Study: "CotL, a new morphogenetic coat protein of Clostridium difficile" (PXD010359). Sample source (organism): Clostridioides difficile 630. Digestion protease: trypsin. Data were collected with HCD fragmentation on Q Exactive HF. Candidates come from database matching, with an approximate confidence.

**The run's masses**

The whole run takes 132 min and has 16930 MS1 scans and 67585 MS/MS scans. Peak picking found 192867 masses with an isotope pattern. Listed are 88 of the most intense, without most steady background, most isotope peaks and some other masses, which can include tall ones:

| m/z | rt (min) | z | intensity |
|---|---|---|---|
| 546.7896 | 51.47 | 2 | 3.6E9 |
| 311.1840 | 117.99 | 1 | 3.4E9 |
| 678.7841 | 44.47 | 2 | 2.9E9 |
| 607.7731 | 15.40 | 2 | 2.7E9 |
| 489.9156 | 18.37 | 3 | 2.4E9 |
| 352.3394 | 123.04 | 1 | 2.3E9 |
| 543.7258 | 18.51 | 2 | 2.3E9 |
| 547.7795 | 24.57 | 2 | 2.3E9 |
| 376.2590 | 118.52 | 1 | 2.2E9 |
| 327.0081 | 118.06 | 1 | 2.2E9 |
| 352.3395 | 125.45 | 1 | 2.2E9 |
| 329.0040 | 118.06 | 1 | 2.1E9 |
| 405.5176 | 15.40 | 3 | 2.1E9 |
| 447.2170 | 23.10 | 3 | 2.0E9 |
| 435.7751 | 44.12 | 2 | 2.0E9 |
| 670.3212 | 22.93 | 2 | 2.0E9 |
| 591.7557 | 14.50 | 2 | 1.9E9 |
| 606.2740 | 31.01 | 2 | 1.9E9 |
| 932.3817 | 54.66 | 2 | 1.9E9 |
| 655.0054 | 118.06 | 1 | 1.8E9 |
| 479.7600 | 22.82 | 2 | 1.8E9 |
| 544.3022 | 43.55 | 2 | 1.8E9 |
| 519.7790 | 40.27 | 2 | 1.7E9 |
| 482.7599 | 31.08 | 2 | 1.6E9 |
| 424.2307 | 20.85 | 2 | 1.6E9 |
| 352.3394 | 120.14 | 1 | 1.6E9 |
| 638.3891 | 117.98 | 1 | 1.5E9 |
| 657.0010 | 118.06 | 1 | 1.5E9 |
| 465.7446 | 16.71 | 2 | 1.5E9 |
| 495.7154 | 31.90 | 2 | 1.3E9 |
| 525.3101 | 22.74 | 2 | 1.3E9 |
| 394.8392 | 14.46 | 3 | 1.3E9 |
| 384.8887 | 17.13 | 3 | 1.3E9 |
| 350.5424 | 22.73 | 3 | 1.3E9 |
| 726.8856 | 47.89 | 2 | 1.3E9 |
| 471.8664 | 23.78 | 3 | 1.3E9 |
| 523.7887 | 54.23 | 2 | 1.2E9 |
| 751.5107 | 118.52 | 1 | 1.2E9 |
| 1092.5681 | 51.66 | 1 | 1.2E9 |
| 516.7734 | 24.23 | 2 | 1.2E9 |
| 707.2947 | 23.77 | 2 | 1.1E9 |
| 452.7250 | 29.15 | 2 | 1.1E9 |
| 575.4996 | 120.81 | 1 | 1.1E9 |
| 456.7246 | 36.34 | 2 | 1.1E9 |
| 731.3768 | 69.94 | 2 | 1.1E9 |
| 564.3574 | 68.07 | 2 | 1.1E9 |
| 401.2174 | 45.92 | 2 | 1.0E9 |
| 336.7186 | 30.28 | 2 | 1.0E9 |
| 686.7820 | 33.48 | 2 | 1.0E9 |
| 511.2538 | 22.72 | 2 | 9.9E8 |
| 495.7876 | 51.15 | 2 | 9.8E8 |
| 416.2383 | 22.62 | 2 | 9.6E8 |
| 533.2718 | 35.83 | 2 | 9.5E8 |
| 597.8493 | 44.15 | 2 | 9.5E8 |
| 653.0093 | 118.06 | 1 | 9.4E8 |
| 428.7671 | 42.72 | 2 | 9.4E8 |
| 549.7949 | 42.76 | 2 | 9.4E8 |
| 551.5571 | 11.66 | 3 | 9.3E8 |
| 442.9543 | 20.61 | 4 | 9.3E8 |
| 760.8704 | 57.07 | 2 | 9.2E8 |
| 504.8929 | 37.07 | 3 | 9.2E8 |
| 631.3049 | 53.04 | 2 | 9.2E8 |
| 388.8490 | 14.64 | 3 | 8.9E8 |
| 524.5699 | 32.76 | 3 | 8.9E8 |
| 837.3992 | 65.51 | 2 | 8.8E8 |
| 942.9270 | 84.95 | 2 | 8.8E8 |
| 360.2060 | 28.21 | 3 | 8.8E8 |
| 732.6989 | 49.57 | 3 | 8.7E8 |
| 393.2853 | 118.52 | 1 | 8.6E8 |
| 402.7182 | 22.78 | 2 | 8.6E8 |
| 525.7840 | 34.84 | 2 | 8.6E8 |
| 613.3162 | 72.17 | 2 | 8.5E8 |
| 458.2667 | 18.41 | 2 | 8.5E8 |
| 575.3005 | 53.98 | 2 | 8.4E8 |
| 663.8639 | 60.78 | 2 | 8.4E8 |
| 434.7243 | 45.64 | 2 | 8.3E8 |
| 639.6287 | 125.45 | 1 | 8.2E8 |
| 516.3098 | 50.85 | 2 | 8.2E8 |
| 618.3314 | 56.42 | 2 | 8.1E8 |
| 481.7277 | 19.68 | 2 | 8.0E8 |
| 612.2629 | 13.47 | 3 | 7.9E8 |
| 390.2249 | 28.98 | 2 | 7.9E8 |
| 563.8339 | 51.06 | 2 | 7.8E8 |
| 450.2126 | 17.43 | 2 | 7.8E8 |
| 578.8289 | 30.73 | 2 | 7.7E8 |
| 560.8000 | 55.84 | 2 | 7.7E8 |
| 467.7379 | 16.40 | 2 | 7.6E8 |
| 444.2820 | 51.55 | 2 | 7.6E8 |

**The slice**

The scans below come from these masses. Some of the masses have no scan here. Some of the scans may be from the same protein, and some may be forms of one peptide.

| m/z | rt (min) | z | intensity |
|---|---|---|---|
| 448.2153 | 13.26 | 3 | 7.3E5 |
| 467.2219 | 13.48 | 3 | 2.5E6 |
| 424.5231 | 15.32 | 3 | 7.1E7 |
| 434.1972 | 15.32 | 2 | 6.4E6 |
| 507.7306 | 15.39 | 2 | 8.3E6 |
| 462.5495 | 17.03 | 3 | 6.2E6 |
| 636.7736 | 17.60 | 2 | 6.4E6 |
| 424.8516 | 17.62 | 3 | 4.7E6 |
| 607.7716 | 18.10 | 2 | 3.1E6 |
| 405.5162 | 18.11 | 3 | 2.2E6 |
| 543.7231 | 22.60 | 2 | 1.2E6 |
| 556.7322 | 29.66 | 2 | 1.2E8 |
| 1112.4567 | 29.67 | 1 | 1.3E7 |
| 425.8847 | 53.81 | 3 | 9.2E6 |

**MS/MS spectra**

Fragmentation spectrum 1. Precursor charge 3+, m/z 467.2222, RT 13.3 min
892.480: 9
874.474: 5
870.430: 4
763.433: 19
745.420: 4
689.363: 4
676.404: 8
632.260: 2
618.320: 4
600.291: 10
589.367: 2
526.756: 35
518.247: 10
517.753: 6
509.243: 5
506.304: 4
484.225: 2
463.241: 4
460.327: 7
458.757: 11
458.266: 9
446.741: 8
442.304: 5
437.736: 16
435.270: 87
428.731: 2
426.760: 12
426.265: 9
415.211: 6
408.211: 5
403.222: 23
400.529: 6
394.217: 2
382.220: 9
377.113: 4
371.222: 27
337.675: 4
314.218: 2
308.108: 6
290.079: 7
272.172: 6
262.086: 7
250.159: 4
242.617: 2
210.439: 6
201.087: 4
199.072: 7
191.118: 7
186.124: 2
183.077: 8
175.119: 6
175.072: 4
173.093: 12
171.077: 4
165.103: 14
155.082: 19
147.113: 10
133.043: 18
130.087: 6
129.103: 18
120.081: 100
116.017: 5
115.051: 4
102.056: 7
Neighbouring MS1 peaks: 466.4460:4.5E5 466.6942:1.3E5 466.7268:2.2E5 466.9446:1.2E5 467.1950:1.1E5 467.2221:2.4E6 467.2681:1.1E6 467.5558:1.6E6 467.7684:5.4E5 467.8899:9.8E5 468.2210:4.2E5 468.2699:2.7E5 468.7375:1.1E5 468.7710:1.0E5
What it could be:
1. EAFC(cam)ESSEKK(cam)K (prob. 0.60)
2. EAFC(cam)ESSEK(cam)KK (prob. 0.15)
Assigned peaks, taking the likeliest candidate:
Imm-F: 120.081
y8(2+): 526.756
y6: 763.433
Imm-C(cam): 133.043
y1-H2O: 129.103
y7-H2O(2+): 437.736
a2: 173.093
y1: 147.113
y9(2+): 600.291
y8-NH3(2+): 518.247
y7: 892.480
y6(2+): 382.220
y5: 676.404
b2-H2O: 183.077
y7(2+): 446.741
int(C(cam)E-CO): 262.086
y3: 460.327
a1: 102.056
int(C(cam)E): 290.079
y9(3+): 400.529
y1-NH3: 130.087
y8-H2O(2+): 517.753
int(FC(cam)): 308.108
int(C(cam)ES): 377.113
y6-H2O: 745.420
b2: 201.087
int(SS): 175.072
y2-H2O: 314.218
y4: 589.367

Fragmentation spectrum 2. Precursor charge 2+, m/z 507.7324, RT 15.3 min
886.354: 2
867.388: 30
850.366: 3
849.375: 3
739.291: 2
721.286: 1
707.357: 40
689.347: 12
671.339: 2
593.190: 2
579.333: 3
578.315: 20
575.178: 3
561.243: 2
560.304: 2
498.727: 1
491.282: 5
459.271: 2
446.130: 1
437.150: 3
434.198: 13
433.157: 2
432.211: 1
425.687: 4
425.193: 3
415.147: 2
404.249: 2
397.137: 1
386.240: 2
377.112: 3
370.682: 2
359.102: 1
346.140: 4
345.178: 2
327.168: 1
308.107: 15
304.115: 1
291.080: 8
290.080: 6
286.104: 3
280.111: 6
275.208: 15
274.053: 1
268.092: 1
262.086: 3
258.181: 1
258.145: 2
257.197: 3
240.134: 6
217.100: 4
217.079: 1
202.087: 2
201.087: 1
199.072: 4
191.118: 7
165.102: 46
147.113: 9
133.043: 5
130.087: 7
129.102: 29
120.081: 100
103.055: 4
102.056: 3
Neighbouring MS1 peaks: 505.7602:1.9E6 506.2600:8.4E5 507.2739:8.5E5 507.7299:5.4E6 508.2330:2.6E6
What it could be:
1. FC(cam)ESSEKK (prob. 0.99)
Assigned peaks:
Imm-F: 120.081
y6: 707.357
y7: 867.388
y1-H2O: 129.102
y5: 578.315
b2: 308.107
y2: 275.208
y7(2+): 434.198
y6-H2O: 689.347
y1: 147.113
y1-NH3: 130.087
int(EK-H2O): 240.134
int(C(cam)E): 290.080
a2: 280.111
y4: 491.282
Imm-C(cam): 133.043
y7-NH3(2+): 425.687
int(C(cam)ES): 377.112
int(ESS-H2O): 286.104
int(C(cam)E-CO): 262.086
y2-H2O: 257.197
y7-H2O: 849.375
b3: 437.150
y7-NH3: 850.366
y7-H2O(2+): 425.193
Imm-E: 102.056
int(ESSE): 433.157
y3: 404.249
y5-H2O: 560.304
y6-H2O(2+): 345.178
int(EK): 258.145
y3-H2O: 386.240
int(ESS): 304.115
int(SSEK): 432.211
int(C(cam)ES-H2O): 359.102
precursor-H2O(2+): 498.727
y2-NH3: 258.181

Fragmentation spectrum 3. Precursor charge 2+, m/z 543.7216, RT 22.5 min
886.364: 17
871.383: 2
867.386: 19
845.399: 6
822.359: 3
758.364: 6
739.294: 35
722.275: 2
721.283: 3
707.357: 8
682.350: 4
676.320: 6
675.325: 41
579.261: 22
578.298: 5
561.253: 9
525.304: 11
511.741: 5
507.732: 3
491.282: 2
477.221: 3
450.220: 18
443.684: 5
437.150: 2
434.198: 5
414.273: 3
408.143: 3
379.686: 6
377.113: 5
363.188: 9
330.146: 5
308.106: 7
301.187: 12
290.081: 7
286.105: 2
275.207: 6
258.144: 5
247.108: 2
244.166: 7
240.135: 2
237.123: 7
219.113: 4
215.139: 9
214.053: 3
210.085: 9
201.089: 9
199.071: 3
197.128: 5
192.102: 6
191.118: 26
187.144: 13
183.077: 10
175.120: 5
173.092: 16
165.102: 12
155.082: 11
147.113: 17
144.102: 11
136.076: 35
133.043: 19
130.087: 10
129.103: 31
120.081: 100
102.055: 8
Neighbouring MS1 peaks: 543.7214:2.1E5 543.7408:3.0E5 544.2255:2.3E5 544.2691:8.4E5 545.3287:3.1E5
What it could be:
1. EAFC(cam)ESSEK (prob. 0.99)
Assigned peaks:
Imm-F: 120.081
y6: 739.294
y1-H2O: 129.103
int(AF-CO): 191.118
y5: 579.261
Imm-C(cam): 133.043
y4: 450.220
y7: 886.364
y1: 147.113
a2: 173.092
y1-NH3: 130.087
b2-H2O: 183.077
y5-H2O: 561.253
y3: 363.188
b2: 201.089
a1: 102.055
int(C(cam)E): 290.081
int(FC(cam)): 308.106
b3-H2O: 330.146
int(C(cam)ES): 377.113
y2-H2O: 258.144
y7(2+): 443.684
int(AF): 219.113
y6-H2O: 721.283
int(FC(cam)E): 437.150

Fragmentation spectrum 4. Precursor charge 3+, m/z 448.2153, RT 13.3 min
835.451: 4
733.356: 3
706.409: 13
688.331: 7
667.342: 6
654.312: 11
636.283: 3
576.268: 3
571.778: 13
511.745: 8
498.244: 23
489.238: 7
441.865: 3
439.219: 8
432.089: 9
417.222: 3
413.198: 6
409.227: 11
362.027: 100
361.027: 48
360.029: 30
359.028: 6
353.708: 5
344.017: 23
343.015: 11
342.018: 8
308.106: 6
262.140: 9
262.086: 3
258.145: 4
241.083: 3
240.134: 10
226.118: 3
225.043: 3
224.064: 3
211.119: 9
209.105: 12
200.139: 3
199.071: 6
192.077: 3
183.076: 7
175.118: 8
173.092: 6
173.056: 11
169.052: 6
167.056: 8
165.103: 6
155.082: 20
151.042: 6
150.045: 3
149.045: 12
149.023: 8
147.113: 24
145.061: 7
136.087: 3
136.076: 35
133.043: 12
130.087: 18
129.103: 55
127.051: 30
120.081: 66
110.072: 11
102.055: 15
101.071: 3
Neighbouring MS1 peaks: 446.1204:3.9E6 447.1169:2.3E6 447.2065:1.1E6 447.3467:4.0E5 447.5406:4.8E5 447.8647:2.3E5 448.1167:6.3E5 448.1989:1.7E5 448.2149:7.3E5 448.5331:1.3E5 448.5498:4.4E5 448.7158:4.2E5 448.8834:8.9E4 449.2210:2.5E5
Compared with scan 3, the neutral mass is about 256.20 Da heavier. Recurring here: scan 3's y1. Moved by the same mass, divided by the ion's charge: scan 3's y4 to 706.409 (y6 here), y5 to 835.451 (y7 here), y7(2+) to 571.778 (y9(2+) here).
What it could be:
1. EAFC(cam)ESSEKKK (prob. 0.99)
Assigned peaks:
Imm-F: 120.081
y1-H2O: 129.103
y1: 147.113
y8(2+): 498.244
y1-NH3: 130.087
a1: 102.055
y6: 706.409
y9(2+): 571.778
Imm-C(cam): 133.043
y7-H2O(2+): 409.227
b2-H2O: 183.076
y8-H2O(2+): 489.238
a2: 173.092
y6(2+): 353.708
y7: 835.451

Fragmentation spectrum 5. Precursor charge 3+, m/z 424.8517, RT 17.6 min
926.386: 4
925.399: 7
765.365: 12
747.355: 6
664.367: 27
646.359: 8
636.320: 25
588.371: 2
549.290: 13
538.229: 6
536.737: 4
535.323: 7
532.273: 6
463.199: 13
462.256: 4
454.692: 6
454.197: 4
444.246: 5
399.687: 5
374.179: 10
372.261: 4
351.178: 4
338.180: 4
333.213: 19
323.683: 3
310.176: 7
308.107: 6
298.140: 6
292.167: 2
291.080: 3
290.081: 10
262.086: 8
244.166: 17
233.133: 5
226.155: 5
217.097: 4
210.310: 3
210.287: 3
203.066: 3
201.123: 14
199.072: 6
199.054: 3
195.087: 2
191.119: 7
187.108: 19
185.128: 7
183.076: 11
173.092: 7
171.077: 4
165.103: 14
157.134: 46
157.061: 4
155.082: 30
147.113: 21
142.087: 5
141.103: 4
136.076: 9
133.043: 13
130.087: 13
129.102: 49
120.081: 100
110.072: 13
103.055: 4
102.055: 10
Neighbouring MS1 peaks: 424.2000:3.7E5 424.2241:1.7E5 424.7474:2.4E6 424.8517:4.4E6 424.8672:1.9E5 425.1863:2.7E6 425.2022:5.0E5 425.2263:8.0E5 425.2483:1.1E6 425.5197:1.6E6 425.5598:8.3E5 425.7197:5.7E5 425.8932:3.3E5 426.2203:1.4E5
Compared with scan 4, the neutral mass is about 70.09 Da lighter. Recurring here: scan 4's y1. Shifted by that mass, divided by the ion's charge: that scan's y6 to 636.320 (y5 here), y7 to 765.365 (y6 here), y8(2+) to 463.199 (y7(2+) here), y9(2+) to 536.737 (y8(2+) here).
What it could be:
1. EAFC(cam)ESSEK(cm)K (prob. 0.75)
Assigned peaks:
Imm-F: 120.081
y1-H2O: 129.102
y5: 636.320
y1: 147.113
y2: 333.213
Imm-C(cam): 133.043
y4: 549.290
y1-NH3: 130.087
y7(2+): 463.199
y6: 765.365
b2-H2O: 183.076
int(C(cam)E): 290.081
a1: 102.055
y6-H2O(2+): 374.179
int(C(cam)E-CO): 262.086
y7: 925.399
a2: 173.092
int(FC(cam)): 308.107
y7-NH3(2+): 454.692
y6-H2O: 747.355
y3-H2O: 444.246
y8(2+): 536.737
y3: 462.256
y7-H2O(2+): 454.197

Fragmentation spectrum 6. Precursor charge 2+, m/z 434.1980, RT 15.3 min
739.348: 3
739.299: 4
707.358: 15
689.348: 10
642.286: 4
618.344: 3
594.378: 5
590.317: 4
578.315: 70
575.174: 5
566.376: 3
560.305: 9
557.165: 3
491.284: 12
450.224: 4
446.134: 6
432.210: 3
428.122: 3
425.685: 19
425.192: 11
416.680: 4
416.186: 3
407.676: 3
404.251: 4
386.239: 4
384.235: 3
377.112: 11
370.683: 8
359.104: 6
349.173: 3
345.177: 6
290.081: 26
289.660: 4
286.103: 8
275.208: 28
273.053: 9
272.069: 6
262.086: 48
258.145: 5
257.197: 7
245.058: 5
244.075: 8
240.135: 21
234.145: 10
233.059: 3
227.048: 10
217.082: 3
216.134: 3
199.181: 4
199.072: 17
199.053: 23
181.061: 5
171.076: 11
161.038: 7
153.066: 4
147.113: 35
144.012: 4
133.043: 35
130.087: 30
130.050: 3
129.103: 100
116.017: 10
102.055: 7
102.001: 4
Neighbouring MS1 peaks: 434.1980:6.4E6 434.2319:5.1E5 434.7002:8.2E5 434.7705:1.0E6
Compared with scan 2, this peptide measures about 147.07 Da lighter. Shared peaks include scan 2's y1, y2, y3, y4, y5 and y6. Moved by the same mass: scan 2's b3 to 290.081 (b2 here).
What it could be:
1. C(cam)ESSEKK (prob. 0.99)
Assigned peaks:
y1-H2O: 129.103
y5: 578.315
a2: 262.086
a1: 133.043
y1: 147.113
y1-NH3: 130.087
y2: 275.208
b2: 290.081
int(EK-H2O): 240.135
precursor-NH3(2+): 425.685
int(ES-H2O): 199.072
y6: 707.358
y4: 491.284
b3: 377.112
precursor-H2O(2+): 425.192
y6-H2O: 689.348
y5-H2O: 560.305
Imm-E: 102.055
y2-H2O: 257.197
y6-H2O(2+): 345.177
b4-H2O: 446.134
b3-H2O: 359.104
b2-H2O: 272.069
b5-H2O: 575.174
int(EK): 258.145
y3: 404.251
y3-H2O: 386.239
y5(2+): 289.660
int(SSEK): 432.210
int(ES): 217.082

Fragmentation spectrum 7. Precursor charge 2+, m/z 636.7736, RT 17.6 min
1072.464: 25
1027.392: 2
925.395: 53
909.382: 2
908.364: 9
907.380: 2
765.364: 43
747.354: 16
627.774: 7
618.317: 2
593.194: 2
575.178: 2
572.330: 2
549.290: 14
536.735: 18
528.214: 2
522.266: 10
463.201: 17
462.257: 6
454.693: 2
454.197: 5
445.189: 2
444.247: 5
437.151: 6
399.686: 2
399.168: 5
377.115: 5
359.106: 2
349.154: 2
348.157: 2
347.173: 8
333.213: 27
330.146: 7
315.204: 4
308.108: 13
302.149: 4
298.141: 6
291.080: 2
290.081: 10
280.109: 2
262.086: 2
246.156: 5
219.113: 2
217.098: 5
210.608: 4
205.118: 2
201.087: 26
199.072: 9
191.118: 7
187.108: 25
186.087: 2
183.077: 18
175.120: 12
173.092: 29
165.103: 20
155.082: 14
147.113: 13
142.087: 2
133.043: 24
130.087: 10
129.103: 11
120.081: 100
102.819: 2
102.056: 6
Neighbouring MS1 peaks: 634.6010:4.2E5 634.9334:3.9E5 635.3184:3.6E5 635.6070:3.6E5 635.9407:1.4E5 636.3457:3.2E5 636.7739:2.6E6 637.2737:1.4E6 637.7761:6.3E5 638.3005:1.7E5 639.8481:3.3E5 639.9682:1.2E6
Relative to scan 4, the neutral mass is about 70.09 Da lighter. The peaks in common include scan 4's y1. Shifted by that mass, divided by the ion's charge: that scan's y7 to 765.364 (y6 here), y8(2+) to 463.201 (y7(2+) here), y9(2+) to 536.735 (y8(2+) here).
What it could be:
1. EAFC(cam)ESSEK(cm)K (prob. 0.75)
Assigned peaks:
Imm-F: 120.081
y7: 925.395
y6: 765.364
a2: 173.092
y2: 333.213
b2: 201.087
y8: 1072.464
Imm-C(cam): 133.043
y8(2+): 536.735
b2-H2O: 183.077
y7(2+): 463.201
y6-H2O: 747.354
y4: 549.290
y1: 147.113
int(FC(cam)): 308.108
y1-H2O: 129.103
y1-NH3: 130.087
int(C(cam)E): 290.081
y7-NH3: 908.364
b3-H2O: 330.146
precursor-H2O(2+): 627.774
int(AF-CO): 191.118
int(FC(cam)E): 437.151
y3: 462.257
a1: 102.056
y3-H2O: 444.247
int(C(cam)ES): 377.115
y7-H2O(2+): 454.197
y2-H2O: 315.204
y7-NH3(2+): 454.693
y7-H2O: 907.380
b3: 348.157
int(C(cam)ES-H2O): 359.106
int(C(cam)E-CO): 262.086
y5-H2O: 618.317
int(AF): 219.113

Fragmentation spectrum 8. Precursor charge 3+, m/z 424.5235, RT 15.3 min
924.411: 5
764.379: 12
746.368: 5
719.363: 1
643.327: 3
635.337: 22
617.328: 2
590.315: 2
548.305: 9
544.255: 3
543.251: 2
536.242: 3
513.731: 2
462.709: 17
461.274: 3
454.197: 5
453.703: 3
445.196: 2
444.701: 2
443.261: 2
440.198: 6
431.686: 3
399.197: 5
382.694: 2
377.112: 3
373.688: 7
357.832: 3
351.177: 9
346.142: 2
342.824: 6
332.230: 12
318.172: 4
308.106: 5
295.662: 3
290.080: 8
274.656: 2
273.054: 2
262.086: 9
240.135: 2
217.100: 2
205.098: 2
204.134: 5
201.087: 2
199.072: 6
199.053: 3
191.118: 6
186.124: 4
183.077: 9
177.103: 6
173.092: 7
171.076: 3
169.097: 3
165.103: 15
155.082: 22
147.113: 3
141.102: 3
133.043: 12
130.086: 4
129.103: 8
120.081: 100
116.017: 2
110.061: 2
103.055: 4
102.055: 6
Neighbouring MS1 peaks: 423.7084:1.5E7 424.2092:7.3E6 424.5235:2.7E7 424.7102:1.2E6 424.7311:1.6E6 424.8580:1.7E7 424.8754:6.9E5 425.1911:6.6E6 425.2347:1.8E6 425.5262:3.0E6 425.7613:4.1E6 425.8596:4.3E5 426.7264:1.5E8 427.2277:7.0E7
Relative to scan 4, this peptide measures about 71.08 Da lighter. Shared peaks include scan 4's y1. Moved by the same mass, divided by the ion's charge: that scan's y6 to 635.337 (y5 here), y6(2+) to 318.172 (y5(2+) here), y7 to 764.379 (y6 here), y8(2+) to 462.709 (y7(2+) here), y9(2+) to 536.242 (y8(2+) here).
What it could be:
1. EAFC(cam)ESSEK(cam)K (prob. 0.70)
Assigned peaks:
Imm-F: 120.081
y5: 635.337
y7(2+): 462.709
y2: 332.230
Imm-C(cam): 133.043
y6: 764.379
int(C(cam)E-CO): 262.086
y4: 548.305
b2-H2O: 183.077
y1-H2O: 129.103
int(C(cam)E): 290.080
y6-H2O(2+): 373.688
a2: 173.092
a1: 102.055
int(FC(cam)): 308.106
y7-NH3(2+): 454.197
y6-H2O: 746.368
y7: 924.411
y5(2+): 318.172
y1-NH3: 130.086
y7-H2O(2+): 453.703
y1: 147.113
y8(2+): 536.242
y3: 461.274
int(C(cam)ES): 377.112
y8(3+): 357.832
y3-H2O: 443.261
y5-H2O: 617.328
b2: 201.087
y4(2+): 274.656
y6(2+): 382.694

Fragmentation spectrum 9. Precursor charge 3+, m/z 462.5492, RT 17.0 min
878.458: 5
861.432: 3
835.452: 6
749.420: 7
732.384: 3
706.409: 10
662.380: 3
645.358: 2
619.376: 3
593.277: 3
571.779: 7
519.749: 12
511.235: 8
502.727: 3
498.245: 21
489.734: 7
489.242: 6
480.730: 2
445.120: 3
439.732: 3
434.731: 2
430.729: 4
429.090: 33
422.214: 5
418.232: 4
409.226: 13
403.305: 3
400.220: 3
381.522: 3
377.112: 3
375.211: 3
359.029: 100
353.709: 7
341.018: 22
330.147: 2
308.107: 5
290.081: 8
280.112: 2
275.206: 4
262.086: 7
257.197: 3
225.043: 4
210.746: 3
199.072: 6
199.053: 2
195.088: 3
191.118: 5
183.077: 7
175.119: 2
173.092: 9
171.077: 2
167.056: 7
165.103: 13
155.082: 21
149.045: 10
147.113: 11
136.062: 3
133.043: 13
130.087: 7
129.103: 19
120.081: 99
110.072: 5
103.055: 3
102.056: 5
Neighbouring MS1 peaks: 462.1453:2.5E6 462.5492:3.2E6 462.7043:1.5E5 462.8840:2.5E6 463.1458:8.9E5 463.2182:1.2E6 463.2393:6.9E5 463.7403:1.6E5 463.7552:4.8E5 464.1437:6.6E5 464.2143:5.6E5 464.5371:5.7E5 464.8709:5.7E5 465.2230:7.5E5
What it could be:
1. (carb)-EAFC(cam)ESSEKKK (prob. 0.40)
2. EAFC(cam)ESSEK(carb)KK (prob. 0.30)
Assigned peaks, taking the likeliest candidate:
Imm-F: 120.081
y8(2+): 498.245
y1-H2O: 129.103
y7-H2O(2+): 409.226
Imm-C(cam): 133.043
y1: 147.113
y6: 706.409
y9(2+): 571.779
y8-NH3(2+): 489.734
y1-NH3: 130.087
y6(2+): 353.709
y7: 835.452
y8-H2O(2+): 489.242
Imm-E: 102.056
y7(2+): 418.232
y2: 275.206
y5: 619.376
y9(3+): 381.522
y2-H2O: 257.197
int(C(cam)ES): 377.112
y3: 403.305

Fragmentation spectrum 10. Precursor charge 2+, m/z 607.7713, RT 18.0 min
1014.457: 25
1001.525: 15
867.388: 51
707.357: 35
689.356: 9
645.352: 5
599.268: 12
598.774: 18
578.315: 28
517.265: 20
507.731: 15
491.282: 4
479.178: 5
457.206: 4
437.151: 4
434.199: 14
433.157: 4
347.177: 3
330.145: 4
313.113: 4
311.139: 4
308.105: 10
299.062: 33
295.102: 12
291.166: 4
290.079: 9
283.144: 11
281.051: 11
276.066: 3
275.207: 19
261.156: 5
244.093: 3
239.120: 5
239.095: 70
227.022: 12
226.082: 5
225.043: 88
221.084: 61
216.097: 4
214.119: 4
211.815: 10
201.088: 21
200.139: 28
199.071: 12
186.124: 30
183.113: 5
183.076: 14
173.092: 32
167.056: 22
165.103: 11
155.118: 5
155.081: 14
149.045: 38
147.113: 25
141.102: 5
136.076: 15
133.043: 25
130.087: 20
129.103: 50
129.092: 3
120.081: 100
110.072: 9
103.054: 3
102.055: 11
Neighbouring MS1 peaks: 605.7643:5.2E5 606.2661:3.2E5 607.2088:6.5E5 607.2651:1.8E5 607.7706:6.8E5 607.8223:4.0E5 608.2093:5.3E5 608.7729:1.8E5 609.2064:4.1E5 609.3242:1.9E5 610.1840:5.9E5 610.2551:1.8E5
Against scan 4, the neutral mass is about 128.10 Da lighter. Recurring here: that scan's y1. Moved by the same mass, divided by the ion's charge: that scan's y6 to 578.315 (y5 here), y7 to 707.357 (y6 here), y8(2+) to 434.199 (y7(2+) here), y9(2+) to 507.731 (y8(2+) here).
What it could be:
1. EAFC(cam)ESSEKK (prob. 0.99)
Assigned peaks:
Imm-F: 120.081
y7: 867.388
y1-H2O: 129.103
y6: 707.357
a2: 173.092
y5: 578.315
y1: 147.113
Imm-C(cam): 133.043
y8: 1014.457
b2: 201.088
y1-NH3: 130.087
y2: 275.207
precursor-H2O(2+): 598.774
y8(2+): 507.731
b2-H2O: 183.076
y7(2+): 434.199
a1: 102.055
b3-H2O: 330.145
int(ESSE): 433.157
y4: 491.282
int(FC(cam)E): 437.151

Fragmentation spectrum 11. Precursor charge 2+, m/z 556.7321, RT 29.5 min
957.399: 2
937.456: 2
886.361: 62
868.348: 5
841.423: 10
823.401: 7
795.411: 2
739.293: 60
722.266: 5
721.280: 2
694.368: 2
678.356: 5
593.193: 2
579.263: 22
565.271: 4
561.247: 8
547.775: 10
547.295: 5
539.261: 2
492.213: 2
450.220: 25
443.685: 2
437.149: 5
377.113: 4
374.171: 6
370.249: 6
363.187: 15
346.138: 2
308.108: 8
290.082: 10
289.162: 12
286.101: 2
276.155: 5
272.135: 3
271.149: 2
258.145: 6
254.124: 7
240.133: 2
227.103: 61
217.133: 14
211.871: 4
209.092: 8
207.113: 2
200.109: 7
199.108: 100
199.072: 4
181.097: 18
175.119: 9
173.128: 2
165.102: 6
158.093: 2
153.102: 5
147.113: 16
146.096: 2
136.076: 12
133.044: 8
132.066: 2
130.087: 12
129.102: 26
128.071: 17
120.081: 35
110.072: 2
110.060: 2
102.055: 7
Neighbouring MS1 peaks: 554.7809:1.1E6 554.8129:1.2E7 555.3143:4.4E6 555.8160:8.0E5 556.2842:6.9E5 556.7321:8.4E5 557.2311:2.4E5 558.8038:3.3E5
Against scan 3, this peptide measures about 26.02 Da heavier. The peaks in common include that scan's y1, y3, y4, y5, y6, y7 and y7(2+). Shifted by that mass: scan 3's b2 to 227.103.
What it could be:
1. (+26)-EAFC(cam)ESSEK (prob. 0.90)
Assigned peaks:
a2: 199.108
y7: 886.361
b2: 227.103
y6: 739.293
Imm-F: 120.081
y1-H2O: 129.102
y4: 450.220
y5: 579.263
a1: 128.071
y1: 147.113
y3: 363.187
y1-NH3: 130.087
int(C(cam)E): 290.082
Imm-C(cam): 133.044
b2-H2O: 209.092
int(FC(cam)): 308.108
y5-H2O: 561.247
Imm-E: 102.055
a2 M+1: 200.109
y2-H2O: 258.145
b3: 374.171
y6-NH3: 722.266
y7-H2O: 868.348
y2: 276.155
int(FC(cam)E): 437.149
int(C(cam)ES): 377.113
y6-H2O: 721.280
y8: 957.399
y7(2+): 443.685

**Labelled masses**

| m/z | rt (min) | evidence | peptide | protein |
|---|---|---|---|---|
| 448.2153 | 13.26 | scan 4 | EAFC(cam)ESSEKKK | Uncharacterized protein (Q186D6) |
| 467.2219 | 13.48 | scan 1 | EAFC(cam)ESSEKK(cam)K (uncertain) | Uncharacterized protein (Q186D6), if the peptide is right |
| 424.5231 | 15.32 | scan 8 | EAFC(cam)ESSEK(cam)K (uncertain) | Uncharacterized protein (Q186D6), if the peptide is right |
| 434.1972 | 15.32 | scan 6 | C(cam)ESSEKK | Uncharacterized protein (Q186D6) |
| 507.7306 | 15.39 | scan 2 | FC(cam)ESSEKK | Uncharacterized protein (Q186D6) |
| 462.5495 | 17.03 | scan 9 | (carb)-EAFC(cam)ESSEKKK (only a guess) | Uncharacterized protein (Q186D6), if the peptide is right |
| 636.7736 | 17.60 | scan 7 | EAFC(cam)ESSEK(cm)K (uncertain) | Uncharacterized protein (Q186D6), if the peptide is right |
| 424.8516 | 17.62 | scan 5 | EAFC(cam)ESSEK(cm)K (uncertain) | Uncharacterized protein (Q186D6), if the peptide is right |
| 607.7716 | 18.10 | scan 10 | EAFC(cam)ESSEKK | Uncharacterized protein (Q186D6) |
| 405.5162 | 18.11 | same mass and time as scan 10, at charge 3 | EAFC(cam)ESSEKK | Uncharacterized protein (Q186D6) |
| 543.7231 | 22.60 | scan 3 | EAFC(cam)ESSEK | Uncharacterized protein (Q186D6) |
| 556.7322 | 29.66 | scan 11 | (+26)-EAFC(cam)ESSEK | Uncharacterized protein (Q186D6) |
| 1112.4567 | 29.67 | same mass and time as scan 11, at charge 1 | (+26)-EAFC(cam)ESSEK | Uncharacterized protein (Q186D6) |
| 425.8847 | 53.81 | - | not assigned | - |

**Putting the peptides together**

- Scans 2, 3, 4, 6, 10 and 11: 5 peptides of Uncharacterized protein (CD630_15810, Q186D6). These scans cover residues 74-84 of its 160 residues. Scans 1, 5, 7, 8 and 9 may belong here too.